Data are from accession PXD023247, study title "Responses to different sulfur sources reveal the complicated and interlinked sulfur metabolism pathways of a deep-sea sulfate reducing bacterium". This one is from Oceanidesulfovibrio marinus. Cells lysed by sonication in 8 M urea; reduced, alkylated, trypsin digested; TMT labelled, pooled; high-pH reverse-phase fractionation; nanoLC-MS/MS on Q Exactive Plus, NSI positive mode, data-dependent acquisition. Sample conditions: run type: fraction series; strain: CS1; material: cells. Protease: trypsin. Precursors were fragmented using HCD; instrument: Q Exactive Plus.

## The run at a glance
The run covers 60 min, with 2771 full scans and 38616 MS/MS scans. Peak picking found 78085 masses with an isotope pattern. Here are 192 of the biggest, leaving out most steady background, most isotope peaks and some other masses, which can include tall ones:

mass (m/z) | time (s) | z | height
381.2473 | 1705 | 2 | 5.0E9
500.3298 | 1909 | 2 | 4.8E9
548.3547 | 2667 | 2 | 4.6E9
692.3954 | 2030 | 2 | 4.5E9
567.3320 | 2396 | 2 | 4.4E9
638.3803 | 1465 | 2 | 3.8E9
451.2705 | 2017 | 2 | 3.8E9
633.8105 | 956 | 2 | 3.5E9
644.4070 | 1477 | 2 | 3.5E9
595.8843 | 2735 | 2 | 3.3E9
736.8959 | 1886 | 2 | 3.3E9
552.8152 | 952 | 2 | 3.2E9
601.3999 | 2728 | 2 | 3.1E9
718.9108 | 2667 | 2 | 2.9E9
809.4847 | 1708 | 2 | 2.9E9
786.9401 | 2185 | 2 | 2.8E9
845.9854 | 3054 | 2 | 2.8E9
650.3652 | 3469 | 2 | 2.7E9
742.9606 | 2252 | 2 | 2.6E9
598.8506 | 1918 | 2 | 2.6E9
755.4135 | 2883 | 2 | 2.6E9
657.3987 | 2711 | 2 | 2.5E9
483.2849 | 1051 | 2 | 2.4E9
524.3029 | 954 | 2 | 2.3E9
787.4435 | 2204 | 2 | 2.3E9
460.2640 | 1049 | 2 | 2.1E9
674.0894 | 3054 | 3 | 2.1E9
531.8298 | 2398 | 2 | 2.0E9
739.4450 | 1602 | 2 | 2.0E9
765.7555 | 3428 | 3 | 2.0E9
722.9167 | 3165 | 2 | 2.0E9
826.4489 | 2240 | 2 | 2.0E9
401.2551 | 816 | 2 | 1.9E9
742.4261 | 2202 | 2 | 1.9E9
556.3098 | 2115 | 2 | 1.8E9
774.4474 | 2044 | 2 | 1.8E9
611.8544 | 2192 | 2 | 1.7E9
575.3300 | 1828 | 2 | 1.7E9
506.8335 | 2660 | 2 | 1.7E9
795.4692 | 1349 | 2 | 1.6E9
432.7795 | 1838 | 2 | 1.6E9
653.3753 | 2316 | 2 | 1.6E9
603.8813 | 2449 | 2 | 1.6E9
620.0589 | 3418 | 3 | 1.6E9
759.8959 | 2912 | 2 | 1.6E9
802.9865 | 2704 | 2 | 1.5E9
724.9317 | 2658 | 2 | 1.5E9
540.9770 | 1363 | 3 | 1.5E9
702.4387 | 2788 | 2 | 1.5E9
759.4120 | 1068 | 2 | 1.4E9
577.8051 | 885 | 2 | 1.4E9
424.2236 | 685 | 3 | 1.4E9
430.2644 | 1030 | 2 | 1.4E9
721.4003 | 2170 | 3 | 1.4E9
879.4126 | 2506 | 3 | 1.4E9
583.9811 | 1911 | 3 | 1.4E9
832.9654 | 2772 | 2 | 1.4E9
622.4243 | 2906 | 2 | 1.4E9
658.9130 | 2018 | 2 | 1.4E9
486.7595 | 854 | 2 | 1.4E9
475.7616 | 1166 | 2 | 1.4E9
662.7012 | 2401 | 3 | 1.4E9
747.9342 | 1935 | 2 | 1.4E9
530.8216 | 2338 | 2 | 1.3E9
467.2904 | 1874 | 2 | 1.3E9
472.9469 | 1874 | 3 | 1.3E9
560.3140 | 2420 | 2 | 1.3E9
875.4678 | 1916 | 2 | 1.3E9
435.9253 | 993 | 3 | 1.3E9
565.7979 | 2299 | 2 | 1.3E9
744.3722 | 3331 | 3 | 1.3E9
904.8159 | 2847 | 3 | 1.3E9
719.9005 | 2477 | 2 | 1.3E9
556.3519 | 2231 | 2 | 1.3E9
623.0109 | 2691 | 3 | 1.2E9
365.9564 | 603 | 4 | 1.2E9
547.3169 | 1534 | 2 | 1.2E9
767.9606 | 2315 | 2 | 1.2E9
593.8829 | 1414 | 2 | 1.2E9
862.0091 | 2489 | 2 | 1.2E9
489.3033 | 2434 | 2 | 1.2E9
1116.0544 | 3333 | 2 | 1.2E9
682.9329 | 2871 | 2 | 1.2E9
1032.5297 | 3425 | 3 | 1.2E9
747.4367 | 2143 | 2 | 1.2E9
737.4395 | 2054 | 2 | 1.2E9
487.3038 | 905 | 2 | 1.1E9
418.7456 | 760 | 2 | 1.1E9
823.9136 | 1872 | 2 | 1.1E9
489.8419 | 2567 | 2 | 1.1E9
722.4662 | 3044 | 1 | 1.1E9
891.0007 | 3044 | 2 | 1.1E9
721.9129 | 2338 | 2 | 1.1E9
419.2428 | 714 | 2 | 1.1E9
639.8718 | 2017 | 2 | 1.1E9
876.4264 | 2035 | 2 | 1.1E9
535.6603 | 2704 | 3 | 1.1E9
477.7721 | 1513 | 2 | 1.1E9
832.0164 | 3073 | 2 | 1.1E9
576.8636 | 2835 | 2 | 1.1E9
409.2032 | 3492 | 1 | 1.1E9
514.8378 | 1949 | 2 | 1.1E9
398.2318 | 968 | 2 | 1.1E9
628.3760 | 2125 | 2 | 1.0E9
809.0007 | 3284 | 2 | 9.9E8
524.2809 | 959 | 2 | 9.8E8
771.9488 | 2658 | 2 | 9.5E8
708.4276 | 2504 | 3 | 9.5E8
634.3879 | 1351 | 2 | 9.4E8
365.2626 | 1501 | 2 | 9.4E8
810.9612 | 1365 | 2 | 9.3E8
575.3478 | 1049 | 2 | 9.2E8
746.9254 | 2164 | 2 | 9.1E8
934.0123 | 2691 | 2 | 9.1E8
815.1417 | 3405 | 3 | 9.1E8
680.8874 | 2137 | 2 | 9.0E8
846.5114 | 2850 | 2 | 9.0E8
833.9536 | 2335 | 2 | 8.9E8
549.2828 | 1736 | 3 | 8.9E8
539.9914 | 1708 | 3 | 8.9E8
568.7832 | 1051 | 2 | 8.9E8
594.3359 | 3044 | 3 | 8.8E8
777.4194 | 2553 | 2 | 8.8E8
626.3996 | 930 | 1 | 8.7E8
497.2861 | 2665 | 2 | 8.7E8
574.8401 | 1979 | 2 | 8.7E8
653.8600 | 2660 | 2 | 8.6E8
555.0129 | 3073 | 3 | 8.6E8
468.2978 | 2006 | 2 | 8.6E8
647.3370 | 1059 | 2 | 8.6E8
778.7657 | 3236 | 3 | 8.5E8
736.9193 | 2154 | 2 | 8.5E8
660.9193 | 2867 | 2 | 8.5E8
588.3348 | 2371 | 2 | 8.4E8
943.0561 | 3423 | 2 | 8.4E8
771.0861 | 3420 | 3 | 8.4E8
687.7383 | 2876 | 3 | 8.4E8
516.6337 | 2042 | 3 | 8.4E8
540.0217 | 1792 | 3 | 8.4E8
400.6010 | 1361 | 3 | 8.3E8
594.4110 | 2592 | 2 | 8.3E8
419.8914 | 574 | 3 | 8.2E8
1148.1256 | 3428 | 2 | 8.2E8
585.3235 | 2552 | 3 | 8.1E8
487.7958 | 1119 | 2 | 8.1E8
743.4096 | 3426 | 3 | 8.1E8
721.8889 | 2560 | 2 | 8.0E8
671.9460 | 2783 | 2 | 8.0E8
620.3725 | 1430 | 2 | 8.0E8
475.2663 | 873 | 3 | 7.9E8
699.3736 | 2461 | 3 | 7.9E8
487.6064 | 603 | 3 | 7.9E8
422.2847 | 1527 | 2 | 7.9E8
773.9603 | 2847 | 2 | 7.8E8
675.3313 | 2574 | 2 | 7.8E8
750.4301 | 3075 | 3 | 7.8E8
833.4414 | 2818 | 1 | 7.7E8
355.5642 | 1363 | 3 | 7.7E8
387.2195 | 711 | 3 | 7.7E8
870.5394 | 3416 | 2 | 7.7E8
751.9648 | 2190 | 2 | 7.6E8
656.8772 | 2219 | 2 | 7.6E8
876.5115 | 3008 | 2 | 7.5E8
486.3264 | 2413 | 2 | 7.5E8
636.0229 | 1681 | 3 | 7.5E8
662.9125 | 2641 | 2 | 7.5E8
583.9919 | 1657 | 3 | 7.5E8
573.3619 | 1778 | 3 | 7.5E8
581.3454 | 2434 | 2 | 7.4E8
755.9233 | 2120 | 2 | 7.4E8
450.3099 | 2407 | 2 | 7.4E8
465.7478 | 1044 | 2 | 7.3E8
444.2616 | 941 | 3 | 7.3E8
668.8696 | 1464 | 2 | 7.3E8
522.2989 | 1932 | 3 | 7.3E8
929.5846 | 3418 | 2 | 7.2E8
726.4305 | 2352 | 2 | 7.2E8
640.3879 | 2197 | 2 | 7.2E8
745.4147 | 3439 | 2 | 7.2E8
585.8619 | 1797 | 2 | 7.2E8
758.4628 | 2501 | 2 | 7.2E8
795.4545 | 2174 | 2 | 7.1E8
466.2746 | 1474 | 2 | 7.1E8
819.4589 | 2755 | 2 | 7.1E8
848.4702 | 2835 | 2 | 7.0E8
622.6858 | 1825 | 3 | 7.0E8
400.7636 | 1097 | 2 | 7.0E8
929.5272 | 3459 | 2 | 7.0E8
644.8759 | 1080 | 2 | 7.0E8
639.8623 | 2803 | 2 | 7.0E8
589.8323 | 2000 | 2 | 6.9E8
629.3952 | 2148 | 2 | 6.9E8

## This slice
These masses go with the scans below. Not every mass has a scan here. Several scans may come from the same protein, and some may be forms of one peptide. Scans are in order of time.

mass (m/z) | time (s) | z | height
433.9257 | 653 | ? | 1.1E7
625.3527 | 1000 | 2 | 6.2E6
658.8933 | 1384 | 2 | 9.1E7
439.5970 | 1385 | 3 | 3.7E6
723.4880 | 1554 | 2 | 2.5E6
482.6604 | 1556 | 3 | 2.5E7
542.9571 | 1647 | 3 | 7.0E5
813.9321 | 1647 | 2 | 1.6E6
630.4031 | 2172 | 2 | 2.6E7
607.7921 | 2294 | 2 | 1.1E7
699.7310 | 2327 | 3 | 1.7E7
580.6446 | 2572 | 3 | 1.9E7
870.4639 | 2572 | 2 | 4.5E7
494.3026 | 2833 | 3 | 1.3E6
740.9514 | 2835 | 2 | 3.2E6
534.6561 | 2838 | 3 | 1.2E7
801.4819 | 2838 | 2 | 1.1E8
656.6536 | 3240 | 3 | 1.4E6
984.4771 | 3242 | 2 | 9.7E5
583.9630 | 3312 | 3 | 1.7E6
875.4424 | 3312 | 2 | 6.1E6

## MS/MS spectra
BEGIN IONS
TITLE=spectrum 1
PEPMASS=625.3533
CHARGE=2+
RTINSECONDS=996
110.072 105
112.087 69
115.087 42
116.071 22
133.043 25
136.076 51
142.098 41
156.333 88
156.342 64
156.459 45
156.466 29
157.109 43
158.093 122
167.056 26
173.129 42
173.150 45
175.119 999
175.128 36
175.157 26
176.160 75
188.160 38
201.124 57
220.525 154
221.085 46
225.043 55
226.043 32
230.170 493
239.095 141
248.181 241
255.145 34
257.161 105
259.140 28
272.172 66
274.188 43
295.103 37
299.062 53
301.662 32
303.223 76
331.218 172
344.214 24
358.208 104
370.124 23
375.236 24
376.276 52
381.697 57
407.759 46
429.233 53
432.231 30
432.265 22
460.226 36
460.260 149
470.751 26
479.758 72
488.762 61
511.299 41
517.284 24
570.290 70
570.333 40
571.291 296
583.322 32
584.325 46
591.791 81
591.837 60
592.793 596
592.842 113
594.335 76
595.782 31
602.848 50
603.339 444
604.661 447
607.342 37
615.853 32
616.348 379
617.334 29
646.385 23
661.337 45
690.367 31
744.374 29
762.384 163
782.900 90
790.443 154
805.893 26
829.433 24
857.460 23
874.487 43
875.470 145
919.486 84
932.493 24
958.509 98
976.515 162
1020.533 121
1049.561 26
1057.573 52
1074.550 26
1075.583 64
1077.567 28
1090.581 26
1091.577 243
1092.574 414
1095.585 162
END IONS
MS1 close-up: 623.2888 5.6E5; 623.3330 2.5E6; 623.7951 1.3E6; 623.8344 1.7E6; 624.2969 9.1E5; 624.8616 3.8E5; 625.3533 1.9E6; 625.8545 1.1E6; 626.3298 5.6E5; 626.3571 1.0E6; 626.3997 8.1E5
Interpretation: [TMT6plex]-TEGSGTLTVR
Confidence: 99%
Source protein: ABC transporter ATP-binding protein (DQK91_11135, A0A6P1ZG30)
Annotated peaks:
112.087,Imm-R-NH3
157.109,y1-H2O
158.093,y1-NH3
175.119,y1
230.170,intact tag
257.161,y2-NH3
274.188,y2
303.223,a1
331.218,b1
358.208,y3-NH3
375.236,y3
432.265,a2
460.260,b2
517.284,b3
616.348,prec-H2O 2+
646.385,y6
661.337,b5
744.374,b6-H2O
762.384,b6
790.443,y8
857.460,b7-H2O
875.470,b7
919.486,y9
958.509,b8-H2O
976.515,b8
1057.573,b9-H2O
1075.583,b9

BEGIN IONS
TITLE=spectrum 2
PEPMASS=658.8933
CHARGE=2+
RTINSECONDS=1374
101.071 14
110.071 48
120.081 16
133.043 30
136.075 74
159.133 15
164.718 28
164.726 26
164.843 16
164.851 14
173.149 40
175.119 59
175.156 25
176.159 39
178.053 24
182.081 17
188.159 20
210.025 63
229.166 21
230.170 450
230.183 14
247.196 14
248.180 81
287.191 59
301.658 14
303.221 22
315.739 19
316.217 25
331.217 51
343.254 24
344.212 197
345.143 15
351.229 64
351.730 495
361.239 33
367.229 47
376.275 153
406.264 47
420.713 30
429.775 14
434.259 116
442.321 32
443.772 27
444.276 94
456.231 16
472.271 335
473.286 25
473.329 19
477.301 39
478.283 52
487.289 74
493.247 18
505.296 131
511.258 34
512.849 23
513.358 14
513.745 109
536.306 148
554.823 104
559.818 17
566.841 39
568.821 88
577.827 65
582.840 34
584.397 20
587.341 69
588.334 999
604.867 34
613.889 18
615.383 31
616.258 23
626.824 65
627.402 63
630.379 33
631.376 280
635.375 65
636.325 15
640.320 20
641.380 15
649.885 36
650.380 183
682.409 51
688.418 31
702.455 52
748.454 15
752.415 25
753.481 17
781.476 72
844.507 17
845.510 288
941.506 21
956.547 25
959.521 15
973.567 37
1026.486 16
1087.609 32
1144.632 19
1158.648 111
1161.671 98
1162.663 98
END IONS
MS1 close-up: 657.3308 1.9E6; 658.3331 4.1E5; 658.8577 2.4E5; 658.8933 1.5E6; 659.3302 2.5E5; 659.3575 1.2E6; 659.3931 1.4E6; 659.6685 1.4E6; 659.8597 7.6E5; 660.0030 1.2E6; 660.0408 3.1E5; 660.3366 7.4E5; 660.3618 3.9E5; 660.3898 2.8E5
Interpretation: [TMT6plex]-NQPLVC[Carbamidomethyl]K[TMT6plex]
Confidence: 99%
Source protein: Transcriptional regulator (DQK91_08620, A0A6P1ZL39)
Annotated peaks:
101.071,Imm-Q
133.043,Imm-C(cam)
230.170,intact tag
316.217,a1
344.212,b1
376.275,y1
444.276,a2
472.271,b2
487.289,y6 2+
536.306,y2
635.375,y3
649.885,prec-H2O 2+
650.380,prec-NH3 2+
682.409,b4
748.454,y4
753.481,a5
781.476,b5
845.510,y5
941.506,b6
956.547,y6-NH3
973.567,y6

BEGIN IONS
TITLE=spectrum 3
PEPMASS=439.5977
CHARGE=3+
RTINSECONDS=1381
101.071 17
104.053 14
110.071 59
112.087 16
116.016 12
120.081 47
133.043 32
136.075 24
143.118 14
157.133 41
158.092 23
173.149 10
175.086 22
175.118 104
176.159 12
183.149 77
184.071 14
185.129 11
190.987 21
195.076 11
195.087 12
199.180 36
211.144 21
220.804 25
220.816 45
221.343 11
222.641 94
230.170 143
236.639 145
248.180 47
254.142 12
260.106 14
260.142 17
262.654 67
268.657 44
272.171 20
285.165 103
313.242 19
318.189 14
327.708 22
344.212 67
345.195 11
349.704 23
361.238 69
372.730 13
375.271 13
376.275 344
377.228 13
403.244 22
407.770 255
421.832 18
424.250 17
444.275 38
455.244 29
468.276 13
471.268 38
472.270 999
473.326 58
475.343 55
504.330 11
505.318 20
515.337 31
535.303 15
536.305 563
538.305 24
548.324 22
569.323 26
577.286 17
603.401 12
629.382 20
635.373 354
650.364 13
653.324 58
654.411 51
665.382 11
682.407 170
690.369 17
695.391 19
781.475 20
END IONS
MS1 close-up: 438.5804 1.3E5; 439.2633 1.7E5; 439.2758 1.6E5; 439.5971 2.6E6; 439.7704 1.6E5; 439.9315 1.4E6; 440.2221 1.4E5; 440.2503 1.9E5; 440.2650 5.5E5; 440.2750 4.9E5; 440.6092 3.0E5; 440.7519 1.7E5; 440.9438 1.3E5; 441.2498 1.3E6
Same neutral mass as scan 2, in a different charge state and at about the same time. Recurring here: scan 2's b1, b2, b4, b5, y1, y2 and y3.
Interpretation: [TMT6plex]-NQPLVC[Carbamidomethyl]K[TMT6plex]
Confidence: 99%
Source protein: Transcriptional regulator (DQK91_08620, A0A6P1ZL39)
Annotated peaks:
101.071,Imm-Q
133.043,Imm-C(cam)
183.149,int PL-CO
211.144,int PL
230.170,intact tag
260.106,int VC[Carbamidomethyl]
260.142,y2-NH3 2+
268.657,y2 2+
318.189,y3 2+
344.212,b1
376.275,y1
444.275,a2
455.244,b2-NH3
472.270,b2
536.305,y2
569.323,b3
635.373,y3
654.411,a4
665.382,b4-NH3
682.407,b4
781.475,b5

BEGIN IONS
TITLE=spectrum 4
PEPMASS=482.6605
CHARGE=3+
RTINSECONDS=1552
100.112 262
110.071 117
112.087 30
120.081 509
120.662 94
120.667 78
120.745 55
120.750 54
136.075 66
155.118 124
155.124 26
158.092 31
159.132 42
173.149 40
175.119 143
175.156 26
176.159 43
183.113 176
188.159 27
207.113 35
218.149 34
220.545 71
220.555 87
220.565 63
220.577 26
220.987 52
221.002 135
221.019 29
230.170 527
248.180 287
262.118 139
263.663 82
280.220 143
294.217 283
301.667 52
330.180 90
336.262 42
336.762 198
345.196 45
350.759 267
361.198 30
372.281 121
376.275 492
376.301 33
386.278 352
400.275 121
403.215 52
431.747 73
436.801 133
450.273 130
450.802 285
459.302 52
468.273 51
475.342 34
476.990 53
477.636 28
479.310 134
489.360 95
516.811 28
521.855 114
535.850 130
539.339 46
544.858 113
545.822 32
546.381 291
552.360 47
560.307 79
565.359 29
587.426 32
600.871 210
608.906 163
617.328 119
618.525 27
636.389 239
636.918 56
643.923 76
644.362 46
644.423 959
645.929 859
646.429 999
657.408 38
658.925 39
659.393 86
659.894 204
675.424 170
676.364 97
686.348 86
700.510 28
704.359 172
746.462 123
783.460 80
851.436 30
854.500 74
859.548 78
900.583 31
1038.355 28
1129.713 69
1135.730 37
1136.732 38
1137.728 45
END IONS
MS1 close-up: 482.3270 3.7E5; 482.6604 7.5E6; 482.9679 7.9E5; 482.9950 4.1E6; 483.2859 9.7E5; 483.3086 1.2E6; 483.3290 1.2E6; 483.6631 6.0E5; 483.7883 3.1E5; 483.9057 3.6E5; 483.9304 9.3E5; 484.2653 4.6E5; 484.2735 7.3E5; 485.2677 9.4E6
Interpretation: [TMT6plex]-K[TMT6plex]LAEGIK[TMT6plex]
Confidence: 99%
Source protein: Transcriptional regulator (DQK91_08620, A0A6P1ZL39)
Annotated peaks:
230.170,intact tag
294.217,b1 2+
350.759,b2 2+
376.275,y1
386.278,b3 2+
450.802,b4 2+
479.310,b5 2+
489.360,y2
535.850,b6 2+
546.381,y3
587.426,b1
657.408,y4-H2O
675.424,y4
700.510,b2
746.462,y5
859.548,y6
900.583,b4

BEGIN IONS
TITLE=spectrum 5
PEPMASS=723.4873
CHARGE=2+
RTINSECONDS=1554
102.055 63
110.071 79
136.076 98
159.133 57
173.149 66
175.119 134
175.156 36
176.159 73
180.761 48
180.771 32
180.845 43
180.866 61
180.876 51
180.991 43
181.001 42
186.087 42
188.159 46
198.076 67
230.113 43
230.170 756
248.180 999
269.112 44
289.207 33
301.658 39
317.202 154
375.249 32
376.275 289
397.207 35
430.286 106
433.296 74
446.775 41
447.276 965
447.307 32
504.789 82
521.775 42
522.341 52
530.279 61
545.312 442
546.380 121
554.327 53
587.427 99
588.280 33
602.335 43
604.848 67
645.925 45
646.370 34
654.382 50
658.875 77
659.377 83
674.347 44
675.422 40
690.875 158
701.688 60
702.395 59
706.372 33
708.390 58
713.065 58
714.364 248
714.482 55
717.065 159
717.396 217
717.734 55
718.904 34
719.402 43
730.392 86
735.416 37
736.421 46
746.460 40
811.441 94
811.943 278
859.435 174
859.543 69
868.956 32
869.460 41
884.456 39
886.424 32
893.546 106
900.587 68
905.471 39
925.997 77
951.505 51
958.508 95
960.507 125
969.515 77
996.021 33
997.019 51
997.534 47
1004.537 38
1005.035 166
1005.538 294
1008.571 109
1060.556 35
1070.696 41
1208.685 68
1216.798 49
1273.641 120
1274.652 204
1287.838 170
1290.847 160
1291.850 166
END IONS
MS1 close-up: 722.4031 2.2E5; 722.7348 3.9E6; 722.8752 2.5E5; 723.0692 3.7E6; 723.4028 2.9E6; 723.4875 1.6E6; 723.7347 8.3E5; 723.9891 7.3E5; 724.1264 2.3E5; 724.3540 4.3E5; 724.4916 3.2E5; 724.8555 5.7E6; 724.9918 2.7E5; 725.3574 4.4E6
Same neutral mass as scan 4, in a different charge state and at about the same time. Shared peaks include scan 4's b1, b4, y1, y3, y4, y5 and y6.
Interpretation: [TMT6plex]-K[TMT6plex]LAEGIK[TMT6plex]
Confidence: 90%
Source protein: Transcriptional regulator (DQK91_08620, A0A6P1ZL39)
Annotated peaks:
102.055,Imm-E
230.170,intact tag
376.275,y1
546.380,y3
587.427,b1
675.422,y4
714.482,prec-H2O 2+
746.460,y5
859.543,y6
900.587,b4
1070.696,b6

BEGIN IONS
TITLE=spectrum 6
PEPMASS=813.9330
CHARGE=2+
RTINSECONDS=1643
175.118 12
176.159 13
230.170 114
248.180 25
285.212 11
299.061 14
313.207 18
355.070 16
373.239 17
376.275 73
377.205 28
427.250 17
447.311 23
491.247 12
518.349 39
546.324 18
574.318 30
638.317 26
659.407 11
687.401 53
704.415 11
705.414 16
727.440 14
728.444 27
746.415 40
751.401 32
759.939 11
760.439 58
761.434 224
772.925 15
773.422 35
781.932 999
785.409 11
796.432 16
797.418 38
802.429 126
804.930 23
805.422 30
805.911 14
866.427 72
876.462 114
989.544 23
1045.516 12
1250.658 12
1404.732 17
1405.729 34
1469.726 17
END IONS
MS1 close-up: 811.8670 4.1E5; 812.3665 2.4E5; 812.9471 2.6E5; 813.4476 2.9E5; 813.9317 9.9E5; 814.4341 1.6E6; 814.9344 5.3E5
Interpretation: [TMT6plex]-M[Oxidation]NFIN[Deamidated]GGEAAK[TMT6plex]
Confidence: 99%
Source protein: ABC transporter ATP-binding protein (DQK91_11135, A0A6P1ZG30)
Annotated peaks:
230.170,intact tag
376.275,y1
377.205,b1
427.250,b2-CH4SO
447.311,y2
491.247,b2
518.349,y3
574.318,b3-CH4SO
638.317,b3
687.401,b4-CH4SO
704.415,y5
751.401,b4
761.434,y6
781.932,prec-CH4SO 2+
802.429,b5-CH4SO
804.930,prec-H2O 2+
805.422,prec-NH3 2+
866.427,b5
876.462,y7
989.544,y8
1045.516,b8-CH4SO
1250.658,y10

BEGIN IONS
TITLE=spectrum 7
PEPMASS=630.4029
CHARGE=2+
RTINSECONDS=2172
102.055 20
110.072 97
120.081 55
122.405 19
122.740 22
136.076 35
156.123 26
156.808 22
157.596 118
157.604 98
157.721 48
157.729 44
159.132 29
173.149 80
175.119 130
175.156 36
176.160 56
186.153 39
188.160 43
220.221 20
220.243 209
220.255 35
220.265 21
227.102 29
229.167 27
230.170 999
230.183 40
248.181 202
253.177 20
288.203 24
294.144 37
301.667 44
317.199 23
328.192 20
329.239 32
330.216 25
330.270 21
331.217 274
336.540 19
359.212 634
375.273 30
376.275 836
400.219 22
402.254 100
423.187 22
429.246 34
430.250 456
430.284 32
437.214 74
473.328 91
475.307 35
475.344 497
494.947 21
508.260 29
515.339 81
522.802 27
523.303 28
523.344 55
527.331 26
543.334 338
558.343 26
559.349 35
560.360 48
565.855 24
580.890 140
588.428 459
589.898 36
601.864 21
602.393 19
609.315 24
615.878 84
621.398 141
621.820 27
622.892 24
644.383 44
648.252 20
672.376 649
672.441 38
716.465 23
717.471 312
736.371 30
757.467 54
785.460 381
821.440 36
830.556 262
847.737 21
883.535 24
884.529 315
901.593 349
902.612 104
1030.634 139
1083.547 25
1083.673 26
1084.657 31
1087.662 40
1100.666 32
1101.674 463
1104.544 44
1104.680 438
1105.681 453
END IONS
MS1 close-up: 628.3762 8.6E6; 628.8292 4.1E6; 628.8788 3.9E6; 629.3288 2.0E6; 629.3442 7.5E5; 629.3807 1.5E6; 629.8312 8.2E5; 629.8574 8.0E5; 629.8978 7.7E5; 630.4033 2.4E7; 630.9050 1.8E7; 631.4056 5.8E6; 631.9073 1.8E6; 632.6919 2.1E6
Interpretation: [TMT6plex]-EALEIVK[TMT6plex]
Confidence: 99%
Source protein: Transcriptional regulator (DQK91_08620, A0A6P1ZL39)
Annotated peaks:
102.055,Imm-E
230.170,intact tag
331.217,a1
359.212,b1
376.275,y1
402.254,a2
430.250,b2
475.344,y2
515.339,a3
543.334,b3
588.428,y3
621.398,prec-H2O 2+
644.383,a4
672.376,b4
717.471,y4
757.467,a5
785.460,b5
830.556,y5
884.529,b6
901.593,y6

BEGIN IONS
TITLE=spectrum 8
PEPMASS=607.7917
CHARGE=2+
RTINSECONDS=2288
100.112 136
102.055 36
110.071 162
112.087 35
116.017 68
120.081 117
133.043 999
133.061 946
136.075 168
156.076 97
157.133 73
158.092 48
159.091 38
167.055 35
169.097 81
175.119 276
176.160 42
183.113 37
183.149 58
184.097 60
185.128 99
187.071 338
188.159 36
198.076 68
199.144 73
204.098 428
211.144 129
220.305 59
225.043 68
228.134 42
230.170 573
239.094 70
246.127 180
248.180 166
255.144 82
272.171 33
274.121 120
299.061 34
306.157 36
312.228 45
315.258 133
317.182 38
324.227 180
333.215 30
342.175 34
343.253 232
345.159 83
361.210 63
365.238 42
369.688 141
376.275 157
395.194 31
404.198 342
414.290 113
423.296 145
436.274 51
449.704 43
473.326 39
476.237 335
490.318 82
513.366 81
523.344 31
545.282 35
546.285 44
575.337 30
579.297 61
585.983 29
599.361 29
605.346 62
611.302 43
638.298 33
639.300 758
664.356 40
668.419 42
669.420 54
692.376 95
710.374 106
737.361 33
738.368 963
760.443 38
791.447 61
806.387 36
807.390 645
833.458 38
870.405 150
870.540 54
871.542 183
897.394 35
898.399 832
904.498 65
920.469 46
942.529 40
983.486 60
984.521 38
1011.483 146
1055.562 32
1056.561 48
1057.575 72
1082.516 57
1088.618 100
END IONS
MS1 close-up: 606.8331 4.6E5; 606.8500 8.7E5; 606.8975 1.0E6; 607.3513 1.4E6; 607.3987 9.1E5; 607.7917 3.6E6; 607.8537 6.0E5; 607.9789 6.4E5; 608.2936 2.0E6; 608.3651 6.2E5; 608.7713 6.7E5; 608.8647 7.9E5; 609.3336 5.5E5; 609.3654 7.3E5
Interpretation: [TMT6plex]-MDYVC[Carbamidomethyl]LAN
Confidence: 99%
Source protein: Ribose 5-phosphate isomerase B (rpiB, A0A6P1ZMN2)
Annotated peaks:
133.043,Imm-C(cam)
133.061,y1
136.075,Imm-Y
187.071,y2-NH3
204.098,y2
230.170,intact tag
317.182,y3
333.215,a1
345.159,int C[Carbamidomethyl]LA
361.210,b1
476.237,b2
611.302,a3
639.300,b3
710.374,a4
738.368,b4
870.405,a5
898.399,b5
983.486,a6
1011.483,b6
1082.516,b7

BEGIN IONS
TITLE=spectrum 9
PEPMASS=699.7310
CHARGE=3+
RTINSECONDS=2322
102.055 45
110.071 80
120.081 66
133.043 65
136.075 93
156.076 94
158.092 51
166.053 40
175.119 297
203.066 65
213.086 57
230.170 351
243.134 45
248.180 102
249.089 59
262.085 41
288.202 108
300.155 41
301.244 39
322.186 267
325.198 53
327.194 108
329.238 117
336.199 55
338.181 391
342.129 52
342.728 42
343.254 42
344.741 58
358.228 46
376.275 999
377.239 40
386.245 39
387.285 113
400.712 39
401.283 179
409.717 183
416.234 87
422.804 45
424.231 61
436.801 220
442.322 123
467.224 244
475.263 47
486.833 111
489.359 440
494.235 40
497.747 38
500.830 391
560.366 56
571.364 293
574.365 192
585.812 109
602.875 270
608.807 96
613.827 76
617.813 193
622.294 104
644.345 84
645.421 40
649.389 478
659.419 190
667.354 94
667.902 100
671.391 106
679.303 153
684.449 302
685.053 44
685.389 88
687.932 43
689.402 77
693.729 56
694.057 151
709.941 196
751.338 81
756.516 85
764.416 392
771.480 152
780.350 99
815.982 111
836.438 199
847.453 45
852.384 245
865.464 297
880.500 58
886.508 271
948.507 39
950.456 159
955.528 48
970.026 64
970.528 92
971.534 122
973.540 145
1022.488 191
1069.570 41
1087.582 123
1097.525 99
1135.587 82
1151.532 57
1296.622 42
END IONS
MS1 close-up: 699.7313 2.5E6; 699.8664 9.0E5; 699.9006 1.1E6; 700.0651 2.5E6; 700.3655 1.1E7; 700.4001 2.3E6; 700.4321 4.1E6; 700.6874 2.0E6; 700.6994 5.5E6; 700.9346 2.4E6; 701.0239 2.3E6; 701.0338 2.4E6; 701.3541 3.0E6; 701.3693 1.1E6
Interpretation: [TMT6plex]-K[TMT6plex]TLAQFGLTPDEYR
Confidence: 99%
Source protein: Transcriptional regulator (DQK91_08620, A0A6P1ZL39)
Annotated peaks:
102.055,Imm-E
120.081,Imm-F
136.075,Imm-Y
158.092,y1-NH3
175.119,y1
230.170,intact tag
338.181,y2
342.129,int PDE
344.741,b2 2+
401.283,b3 2+
436.801,b4 2+
467.224,y3
500.830,b5 2+
574.365,b6 2+
602.875,b7 2+
659.419,b8 2+
679.303,y5
693.729,prec-H2O 3+
694.057,prec-NH3 3+
709.941,b9 2+
780.350,y6
815.982,b11 2+
880.500,b12 2+
950.456,y8
1097.525,y9
1296.622,y11
Likely also present: [TMT6plex]-VIELSDSNM[Oxidation]TDC[Carbamidomethyl]LK[TMT6plex] (3+), giving y1 376.275, b2 442.322, y2 489.359, b3 571.364, y3 649.389, b4 684.449, y4 764.416, b5 771.480, y5 865.464, b6 886.508, b7 973.540, b8 1087.582

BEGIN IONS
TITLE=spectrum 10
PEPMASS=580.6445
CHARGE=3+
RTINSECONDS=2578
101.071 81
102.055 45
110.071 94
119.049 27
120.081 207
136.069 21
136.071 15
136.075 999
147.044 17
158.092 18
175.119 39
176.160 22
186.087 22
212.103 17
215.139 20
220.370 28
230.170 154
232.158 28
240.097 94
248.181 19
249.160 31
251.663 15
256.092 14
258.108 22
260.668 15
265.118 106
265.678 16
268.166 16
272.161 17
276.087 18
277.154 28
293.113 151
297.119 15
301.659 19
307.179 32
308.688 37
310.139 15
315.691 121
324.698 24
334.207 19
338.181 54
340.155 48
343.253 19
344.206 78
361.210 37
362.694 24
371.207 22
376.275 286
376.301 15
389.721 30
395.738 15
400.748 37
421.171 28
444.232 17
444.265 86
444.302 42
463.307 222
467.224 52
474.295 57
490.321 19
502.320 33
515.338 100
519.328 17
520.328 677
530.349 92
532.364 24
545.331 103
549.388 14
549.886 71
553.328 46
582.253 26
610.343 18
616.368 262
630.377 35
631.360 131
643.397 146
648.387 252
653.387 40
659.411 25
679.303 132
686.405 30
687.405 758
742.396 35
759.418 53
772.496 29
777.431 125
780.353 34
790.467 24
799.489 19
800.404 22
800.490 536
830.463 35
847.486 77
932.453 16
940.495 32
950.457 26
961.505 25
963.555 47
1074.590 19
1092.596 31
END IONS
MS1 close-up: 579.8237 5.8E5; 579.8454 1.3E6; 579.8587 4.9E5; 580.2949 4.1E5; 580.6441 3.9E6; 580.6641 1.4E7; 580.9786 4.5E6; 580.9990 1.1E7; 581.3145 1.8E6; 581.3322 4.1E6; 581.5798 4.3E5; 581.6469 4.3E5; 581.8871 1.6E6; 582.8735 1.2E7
Against scan 9, the neutral mass is about 357.26 Da lighter. Recurring here: that scan's y1, y2, y3, y5, y6 and y8.
Interpretation: [TMT6plex]-TLAQFGLTPDEYR
Confidence: 99%
Source protein: Transcriptional regulator (DQK91_08620, A0A6P1ZL39)
Annotated peaks:
101.071,Imm-Q
102.055,Imm-E
120.081,Imm-F
136.075,Imm-Y
158.092,y1-NH3
175.119,y1
230.170,intact tag
272.161,int GLT
338.181,y2
340.155,y5 2+
444.302,b2
467.224,y3
515.338,b3
582.253,y4
643.397,b4
679.303,y5
780.353,y6
790.467,b5
830.463,b6-NH3
847.486,b6
932.453,y8-H2O
950.457,y8
Likely also present: [TMT6plex]-MLAAALYEQGSK[TMT6plex] (3+), giving y1 376.275, y2 463.307, b2 474.295, y3 520.328, b3 545.331, b4 616.368, y4 648.387, b5 687.405, y5 777.431, b6 800.490, y6 940.495, b7 963.555, b8 1092.596

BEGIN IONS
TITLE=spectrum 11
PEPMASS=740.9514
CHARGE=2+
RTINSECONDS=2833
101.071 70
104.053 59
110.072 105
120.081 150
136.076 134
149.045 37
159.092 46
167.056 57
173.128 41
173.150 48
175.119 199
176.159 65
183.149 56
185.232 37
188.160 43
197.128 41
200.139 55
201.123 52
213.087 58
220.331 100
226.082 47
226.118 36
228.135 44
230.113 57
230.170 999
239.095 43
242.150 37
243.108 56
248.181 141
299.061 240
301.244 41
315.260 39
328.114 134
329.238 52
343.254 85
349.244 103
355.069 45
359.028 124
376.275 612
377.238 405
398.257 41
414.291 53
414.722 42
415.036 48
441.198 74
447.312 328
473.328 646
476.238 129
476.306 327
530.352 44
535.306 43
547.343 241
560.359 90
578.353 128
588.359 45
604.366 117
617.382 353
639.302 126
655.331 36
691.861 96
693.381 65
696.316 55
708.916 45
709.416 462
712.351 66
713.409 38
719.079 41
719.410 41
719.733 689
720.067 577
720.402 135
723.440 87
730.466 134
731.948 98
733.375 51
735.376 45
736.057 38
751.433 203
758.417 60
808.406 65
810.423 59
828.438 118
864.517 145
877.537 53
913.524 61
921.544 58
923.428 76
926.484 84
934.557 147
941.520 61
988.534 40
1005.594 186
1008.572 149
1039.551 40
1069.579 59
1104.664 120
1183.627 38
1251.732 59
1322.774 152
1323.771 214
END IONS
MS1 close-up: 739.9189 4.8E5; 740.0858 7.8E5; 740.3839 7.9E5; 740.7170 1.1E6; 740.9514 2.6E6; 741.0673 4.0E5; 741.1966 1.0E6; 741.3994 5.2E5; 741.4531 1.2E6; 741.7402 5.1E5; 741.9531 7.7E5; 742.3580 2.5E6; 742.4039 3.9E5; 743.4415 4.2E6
Interpretation: [TMT6plex]-FVAGFIGSPK[TMT6plex]
Confidence: 99%
Source protein: ABC transporter ATP-binding protein (DQK91_11135, A0A6P1ZG30)
Annotated peaks:
120.081,Imm-F
228.135,int VAG
230.170,intact tag
349.244,a1
376.275,y1
377.238,b1
473.328,y2
476.306,b2
547.343,b3
560.359,y3
604.366,b4
617.382,y4
723.440,a5
730.466,y5
731.948,prec-H2O 2+
751.433,b5
864.517,b6
877.537,y6
921.544,b7
934.557,y7
1005.594,y8
1008.572,b8
1104.664,y9

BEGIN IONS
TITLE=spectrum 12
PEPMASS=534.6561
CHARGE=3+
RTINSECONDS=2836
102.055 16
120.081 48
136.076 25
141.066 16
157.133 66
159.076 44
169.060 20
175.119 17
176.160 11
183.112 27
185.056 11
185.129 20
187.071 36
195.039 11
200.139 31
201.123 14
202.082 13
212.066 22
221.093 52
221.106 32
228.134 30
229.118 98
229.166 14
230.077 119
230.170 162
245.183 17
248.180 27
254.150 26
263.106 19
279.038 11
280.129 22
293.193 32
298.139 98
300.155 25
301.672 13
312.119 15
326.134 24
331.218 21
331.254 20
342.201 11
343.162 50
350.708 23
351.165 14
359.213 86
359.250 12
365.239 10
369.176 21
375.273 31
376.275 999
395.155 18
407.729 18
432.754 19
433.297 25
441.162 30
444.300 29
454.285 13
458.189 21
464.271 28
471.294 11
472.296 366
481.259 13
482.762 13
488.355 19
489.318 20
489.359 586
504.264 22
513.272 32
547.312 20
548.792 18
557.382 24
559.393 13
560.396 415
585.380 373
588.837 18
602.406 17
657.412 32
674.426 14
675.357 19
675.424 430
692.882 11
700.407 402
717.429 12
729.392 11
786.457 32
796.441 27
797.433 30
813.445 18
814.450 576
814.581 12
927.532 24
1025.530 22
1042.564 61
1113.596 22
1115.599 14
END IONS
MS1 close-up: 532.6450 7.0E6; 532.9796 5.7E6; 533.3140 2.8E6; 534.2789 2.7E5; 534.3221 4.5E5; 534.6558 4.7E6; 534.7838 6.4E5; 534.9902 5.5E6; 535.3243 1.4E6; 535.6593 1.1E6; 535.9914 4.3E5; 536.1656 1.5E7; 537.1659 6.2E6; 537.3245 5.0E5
Interpretation: [TMT6plex]-EIIDNLDALK[TMT6plex]
Confidence: 99%
Source protein: Ribose 5-phosphate isomerase B (rpiB, A0A6P1ZMN2)
Annotated peaks:
102.055,Imm-E
157.133,int AL-CO
159.076,int DA-CO
185.129,int AL
187.071,int DA
200.139,int NL-CO
201.123,int ID-CO
202.082,int DN-CO
228.134,int NL
229.118,int ID
230.077,int DN
230.170,intact tag
245.183,y2 2+
300.155,int LDA
331.218,a1
342.201,int IID
343.162,int IDN
359.213,b1
359.250,y1-NH3
376.275,y1
444.300,a2
454.285,b2-H2O
458.189,int DNLD
472.296,b2
489.359,y2
557.382,a3
560.396,y3
585.380,b3
657.412,y4-H2O
675.424,y4
700.407,b4
786.457,a5
796.441,b5-H2O
814.450,b5
927.532,b6
1025.530,b7-NH3
1042.564,b7
1113.596,b8

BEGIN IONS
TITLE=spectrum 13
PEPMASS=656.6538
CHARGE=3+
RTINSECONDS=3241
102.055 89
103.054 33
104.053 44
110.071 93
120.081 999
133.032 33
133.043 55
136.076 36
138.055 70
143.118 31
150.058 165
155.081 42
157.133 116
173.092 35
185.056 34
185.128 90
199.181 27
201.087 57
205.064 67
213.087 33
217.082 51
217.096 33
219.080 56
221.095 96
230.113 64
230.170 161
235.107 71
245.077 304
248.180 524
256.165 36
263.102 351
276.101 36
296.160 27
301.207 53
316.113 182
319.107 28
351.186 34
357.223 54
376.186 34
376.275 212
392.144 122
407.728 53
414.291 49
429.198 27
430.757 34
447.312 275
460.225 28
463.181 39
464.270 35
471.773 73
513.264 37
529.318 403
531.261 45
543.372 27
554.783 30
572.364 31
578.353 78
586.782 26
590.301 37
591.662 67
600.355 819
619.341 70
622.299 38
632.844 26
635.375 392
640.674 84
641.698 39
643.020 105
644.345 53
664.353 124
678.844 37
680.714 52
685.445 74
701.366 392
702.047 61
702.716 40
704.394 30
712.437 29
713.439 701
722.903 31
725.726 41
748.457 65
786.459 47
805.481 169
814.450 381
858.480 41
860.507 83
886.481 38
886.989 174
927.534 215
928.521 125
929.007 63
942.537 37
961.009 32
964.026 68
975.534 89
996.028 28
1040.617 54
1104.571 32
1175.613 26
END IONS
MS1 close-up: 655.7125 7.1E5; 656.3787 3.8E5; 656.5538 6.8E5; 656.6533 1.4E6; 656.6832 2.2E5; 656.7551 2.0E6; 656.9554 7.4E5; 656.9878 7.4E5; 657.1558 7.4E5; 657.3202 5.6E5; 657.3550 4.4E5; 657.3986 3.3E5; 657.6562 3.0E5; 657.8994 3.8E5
Interpretation: [TMT6plex]-DDALGILIC[Carbamidomethyl]GTGQGM[Oxidation]AM
Confidence: 90%
Source protein: Ribose 5-phosphate isomerase B (rpiB, A0A6P1ZMN2)
Annotated peaks:
104.053,Imm-M
133.043,Imm-C(cam)
150.058,y1
221.095,y2
230.170,intact tag
460.225,b2
531.261,b3
644.345,b4
701.366,b5
786.459,a6
814.450,b6
927.534,b7
1040.617,b8

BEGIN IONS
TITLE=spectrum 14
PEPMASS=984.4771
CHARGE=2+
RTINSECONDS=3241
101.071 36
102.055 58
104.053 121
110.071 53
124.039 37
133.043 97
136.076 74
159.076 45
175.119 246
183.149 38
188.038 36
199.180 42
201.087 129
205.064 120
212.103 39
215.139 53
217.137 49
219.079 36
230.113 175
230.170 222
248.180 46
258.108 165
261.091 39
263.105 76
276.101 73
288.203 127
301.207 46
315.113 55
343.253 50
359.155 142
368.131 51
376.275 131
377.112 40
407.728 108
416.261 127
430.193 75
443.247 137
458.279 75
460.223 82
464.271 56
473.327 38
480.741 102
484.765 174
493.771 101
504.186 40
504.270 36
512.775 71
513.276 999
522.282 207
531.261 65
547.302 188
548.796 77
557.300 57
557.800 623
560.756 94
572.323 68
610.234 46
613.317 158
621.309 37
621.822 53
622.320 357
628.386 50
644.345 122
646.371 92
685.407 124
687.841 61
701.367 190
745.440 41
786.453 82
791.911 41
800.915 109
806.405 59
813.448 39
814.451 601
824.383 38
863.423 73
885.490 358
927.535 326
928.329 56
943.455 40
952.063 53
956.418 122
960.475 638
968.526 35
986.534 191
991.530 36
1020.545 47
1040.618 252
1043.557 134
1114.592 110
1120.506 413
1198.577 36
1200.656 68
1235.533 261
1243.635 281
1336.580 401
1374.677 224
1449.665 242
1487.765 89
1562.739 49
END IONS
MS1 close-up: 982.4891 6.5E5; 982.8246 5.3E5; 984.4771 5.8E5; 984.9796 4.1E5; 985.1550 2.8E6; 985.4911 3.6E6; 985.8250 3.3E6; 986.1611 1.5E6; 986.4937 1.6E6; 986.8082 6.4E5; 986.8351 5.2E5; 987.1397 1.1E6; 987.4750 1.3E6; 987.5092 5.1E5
Same neutral mass as scan 13, at another charge and at about the same time. Recurring here: scan 13's b2, b3, b4, b5, b6, b7 and b8.
Interpretation: [TMT6plex]-DDALGILIC[Carbamidomethyl]GTGQGM[Oxidation]AM
Confidence: 90%
Alternative assignments: [TMT6plex]-DDALGILIC[Carbamidomethyl]GTGQGMAM[Oxidation] [10%]
The doubt is over which residue is modified.
Source protein: Ribose 5-phosphate isomerase B (rpiB, A0A6P1ZMN2)
Annotated peaks, assuming the first:
101.071,Imm-Q
104.053,Imm-M
133.043,Imm-C(cam)
230.170,intact tag
368.131,y3
460.223,b2
531.261,b3
610.234,y6
644.345,b4
701.367,b5
786.453,a6
814.451,b6
927.535,b7
928.329,y9
1040.618,b8
1200.656,b9

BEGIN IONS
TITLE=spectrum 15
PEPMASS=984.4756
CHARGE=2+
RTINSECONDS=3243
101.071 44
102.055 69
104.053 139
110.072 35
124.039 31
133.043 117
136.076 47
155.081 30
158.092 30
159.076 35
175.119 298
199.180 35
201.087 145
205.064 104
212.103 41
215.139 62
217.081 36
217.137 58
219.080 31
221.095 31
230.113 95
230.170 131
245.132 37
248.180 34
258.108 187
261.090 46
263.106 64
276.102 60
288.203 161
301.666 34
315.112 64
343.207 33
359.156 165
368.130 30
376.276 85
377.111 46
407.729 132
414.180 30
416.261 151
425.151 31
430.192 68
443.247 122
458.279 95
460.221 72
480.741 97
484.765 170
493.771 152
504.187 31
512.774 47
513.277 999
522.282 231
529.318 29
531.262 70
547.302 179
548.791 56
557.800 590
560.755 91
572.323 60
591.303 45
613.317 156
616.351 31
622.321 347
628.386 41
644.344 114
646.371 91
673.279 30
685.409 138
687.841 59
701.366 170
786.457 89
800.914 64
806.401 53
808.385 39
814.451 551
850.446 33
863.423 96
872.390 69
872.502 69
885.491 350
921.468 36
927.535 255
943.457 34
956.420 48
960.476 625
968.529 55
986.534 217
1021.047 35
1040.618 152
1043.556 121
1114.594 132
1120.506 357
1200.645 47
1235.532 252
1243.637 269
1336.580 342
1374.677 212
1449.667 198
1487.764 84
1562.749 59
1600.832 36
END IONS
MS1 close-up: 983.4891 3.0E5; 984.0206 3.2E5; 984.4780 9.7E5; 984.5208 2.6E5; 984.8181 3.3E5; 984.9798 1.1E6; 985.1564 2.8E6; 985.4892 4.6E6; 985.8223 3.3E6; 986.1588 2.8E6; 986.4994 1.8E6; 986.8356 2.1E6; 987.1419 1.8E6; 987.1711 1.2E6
The same neutral mass as scan 13, at another charge and at about the same time. The peaks in common include scan 13's b2, b3, b4, b5, b6, b7, b8 and y2.
Interpretation: [TMT6plex]-DDALGILIC[Carbamidomethyl]GTGQGM[Oxidation]AM
Confidence: 90%
Source protein: Ribose 5-phosphate isomerase B (rpiB, A0A6P1ZMN2)
Annotated peaks:
101.071,Imm-Q
104.053,Imm-M
133.043,Imm-C(cam)
221.095,y2
230.170,intact tag
368.130,y3
425.151,y4
460.221,b2
531.262,b3
616.351,a4
644.344,b4
701.366,b5
786.457,a6
814.451,b6
927.535,b7
1040.618,b8
1200.645,b9
1600.832,b14

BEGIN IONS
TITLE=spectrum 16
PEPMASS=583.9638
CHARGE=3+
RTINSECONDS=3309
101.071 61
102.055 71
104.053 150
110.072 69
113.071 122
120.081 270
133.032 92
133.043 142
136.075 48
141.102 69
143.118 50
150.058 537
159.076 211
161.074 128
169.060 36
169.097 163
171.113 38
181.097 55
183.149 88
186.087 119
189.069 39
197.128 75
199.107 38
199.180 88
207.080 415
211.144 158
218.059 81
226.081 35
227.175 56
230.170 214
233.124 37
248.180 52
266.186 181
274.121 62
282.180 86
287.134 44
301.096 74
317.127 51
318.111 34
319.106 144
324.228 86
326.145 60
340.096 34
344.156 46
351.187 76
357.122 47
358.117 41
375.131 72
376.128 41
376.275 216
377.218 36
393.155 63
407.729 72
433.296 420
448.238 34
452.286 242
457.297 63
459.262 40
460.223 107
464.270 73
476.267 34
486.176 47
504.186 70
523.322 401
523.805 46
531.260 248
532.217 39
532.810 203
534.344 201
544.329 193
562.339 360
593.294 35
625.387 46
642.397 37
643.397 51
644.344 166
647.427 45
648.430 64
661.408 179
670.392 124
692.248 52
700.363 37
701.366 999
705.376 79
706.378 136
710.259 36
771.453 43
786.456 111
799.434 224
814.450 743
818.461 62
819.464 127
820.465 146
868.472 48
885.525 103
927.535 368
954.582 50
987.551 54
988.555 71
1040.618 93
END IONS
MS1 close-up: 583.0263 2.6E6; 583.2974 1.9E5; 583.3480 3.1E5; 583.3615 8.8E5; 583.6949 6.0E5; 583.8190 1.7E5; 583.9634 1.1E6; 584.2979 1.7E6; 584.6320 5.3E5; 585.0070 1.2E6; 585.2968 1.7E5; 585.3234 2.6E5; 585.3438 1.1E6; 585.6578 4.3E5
Relative to scan 15, the neutral mass is about 218.07 Da lighter. The peaks in common include scan 15's b2, b3, b4, b5, b6, b7 and b8. Moved by the same mass: that scan's y3 to 150.058 (y1 here), y4 to 207.080 (y2 here).
Interpretation: [TMT6plex]-DDALGILIC[Carbamidomethyl]GTGQGM
Confidence: 99%
Source protein: Ribose 5-phosphate isomerase B (rpiB, A0A6P1ZMN2)
Annotated peaks:
101.071,Imm-Q
104.053,Imm-M
133.043,Imm-C(cam)
150.058,y1
189.069,y2-H2O
207.080,y2
230.170,intact tag
287.134,int TGQ
301.096,int C[Carbamidomethyl]GT-H2O
317.127,y3-H2O
318.111,y3-NH3
319.106,int C[Carbamidomethyl]GT
344.156,int GTGQ
375.131,y4-NH3
376.128,int C[Carbamidomethyl]GTG
460.223,b2
531.260,b3
532.217,y6-H2O
644.344,b4
692.248,y7-H2O
701.366,b5
710.259,y7
786.456,a6
814.450,b6
927.535,b7
1040.618,b8

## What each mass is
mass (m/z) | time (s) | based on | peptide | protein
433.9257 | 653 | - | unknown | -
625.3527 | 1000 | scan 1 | [TMT6plex]-TEGSGTLTVR | ABC transporter ATP-binding protein (A0A6P1ZG30)
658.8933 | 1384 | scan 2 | [TMT6plex]-NQPLVC[Carbamidomethyl]K[TMT6plex] | Transcriptional regulator (A0A6P1ZL39)
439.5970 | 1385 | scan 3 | [TMT6plex]-NQPLVC[Carbamidomethyl]K[TMT6plex] | Transcriptional regulator (A0A6P1ZL39)
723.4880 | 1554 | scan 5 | [TMT6plex]-K[TMT6plex]LAEGIK[TMT6plex] | Transcriptional regulator (A0A6P1ZL39)
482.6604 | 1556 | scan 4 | [TMT6plex]-K[TMT6plex]LAEGIK[TMT6plex] | Transcriptional regulator (A0A6P1ZL39)
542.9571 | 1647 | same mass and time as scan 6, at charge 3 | [TMT6plex]-M[Oxidation]NFIN[Deamidated]GGEAAK[TMT6plex] | ABC transporter ATP-binding protein (A0A6P1ZG30)
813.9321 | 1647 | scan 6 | [TMT6plex]-M[Oxidation]NFIN[Deamidated]GGEAAK[TMT6plex] | ABC transporter ATP-binding protein (A0A6P1ZG30)
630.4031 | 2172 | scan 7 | [TMT6plex]-EALEIVK[TMT6plex] | Transcriptional regulator (A0A6P1ZL39)
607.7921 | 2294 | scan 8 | [TMT6plex]-MDYVC[Carbamidomethyl]LAN | rpiB
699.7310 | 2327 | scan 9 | [TMT6plex]-K[TMT6plex]TLAQFGLTPDEYR | Transcriptional regulator (A0A6P1ZL39)
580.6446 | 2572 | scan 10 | [TMT6plex]-TLAQFGLTPDEYR | Transcriptional regulator (A0A6P1ZL39)
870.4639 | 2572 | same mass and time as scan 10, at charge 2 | [TMT6plex]-TLAQFGLTPDEYR | Transcriptional regulator (A0A6P1ZL39)
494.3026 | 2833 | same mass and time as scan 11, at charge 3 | [TMT6plex]-FVAGFIGSPK[TMT6plex] | ABC transporter ATP-binding protein (A0A6P1ZG30)
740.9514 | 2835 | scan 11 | [TMT6plex]-FVAGFIGSPK[TMT6plex] | ABC transporter ATP-binding protein (A0A6P1ZG30)
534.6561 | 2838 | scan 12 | [TMT6plex]-EIIDNLDALK[TMT6plex] | rpiB
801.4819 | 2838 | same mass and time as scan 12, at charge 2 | [TMT6plex]-EIIDNLDALK[TMT6plex] | rpiB
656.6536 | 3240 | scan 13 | [TMT6plex]-DDALGILIC[Carbamidomethyl]GTGQGM[Oxidation]AM | rpiB
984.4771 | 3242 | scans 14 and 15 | [TMT6plex]-DDALGILIC[Carbamidomethyl]GTGQGM[Oxidation]AM | rpiB
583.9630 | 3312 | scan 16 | [TMT6plex]-DDALGILIC[Carbamidomethyl]GTGQGM | rpiB
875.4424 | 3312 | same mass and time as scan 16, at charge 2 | [TMT6plex]-DDALGILIC[Carbamidomethyl]GTGQGM | rpiB

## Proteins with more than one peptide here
- Scans 1, 6 and 11: 3 peptides of ABC transporter ATP-binding protein (DQK91_11135, A0A6P1ZG30). These scans cover residues 229-249 and 291-300 of its 333 residues.
- Scans 2, 3, 4, 5, 7, 9 and 10: 5 peptides of Transcriptional regulator (DQK91_08620, A0A6P1ZL39). These scans cover residues 7-13, 32-38, 80-93 and 101-107 of its 129 residues.
- Scans 8, 12, 13, 14, 15 and 16: 4 peptides of Ribose 5-phosphate isomerase B (rpiB, A0A6P1ZMN2). These scans cover residues 1-8, 24-33 and 64-80 of its 155 residues.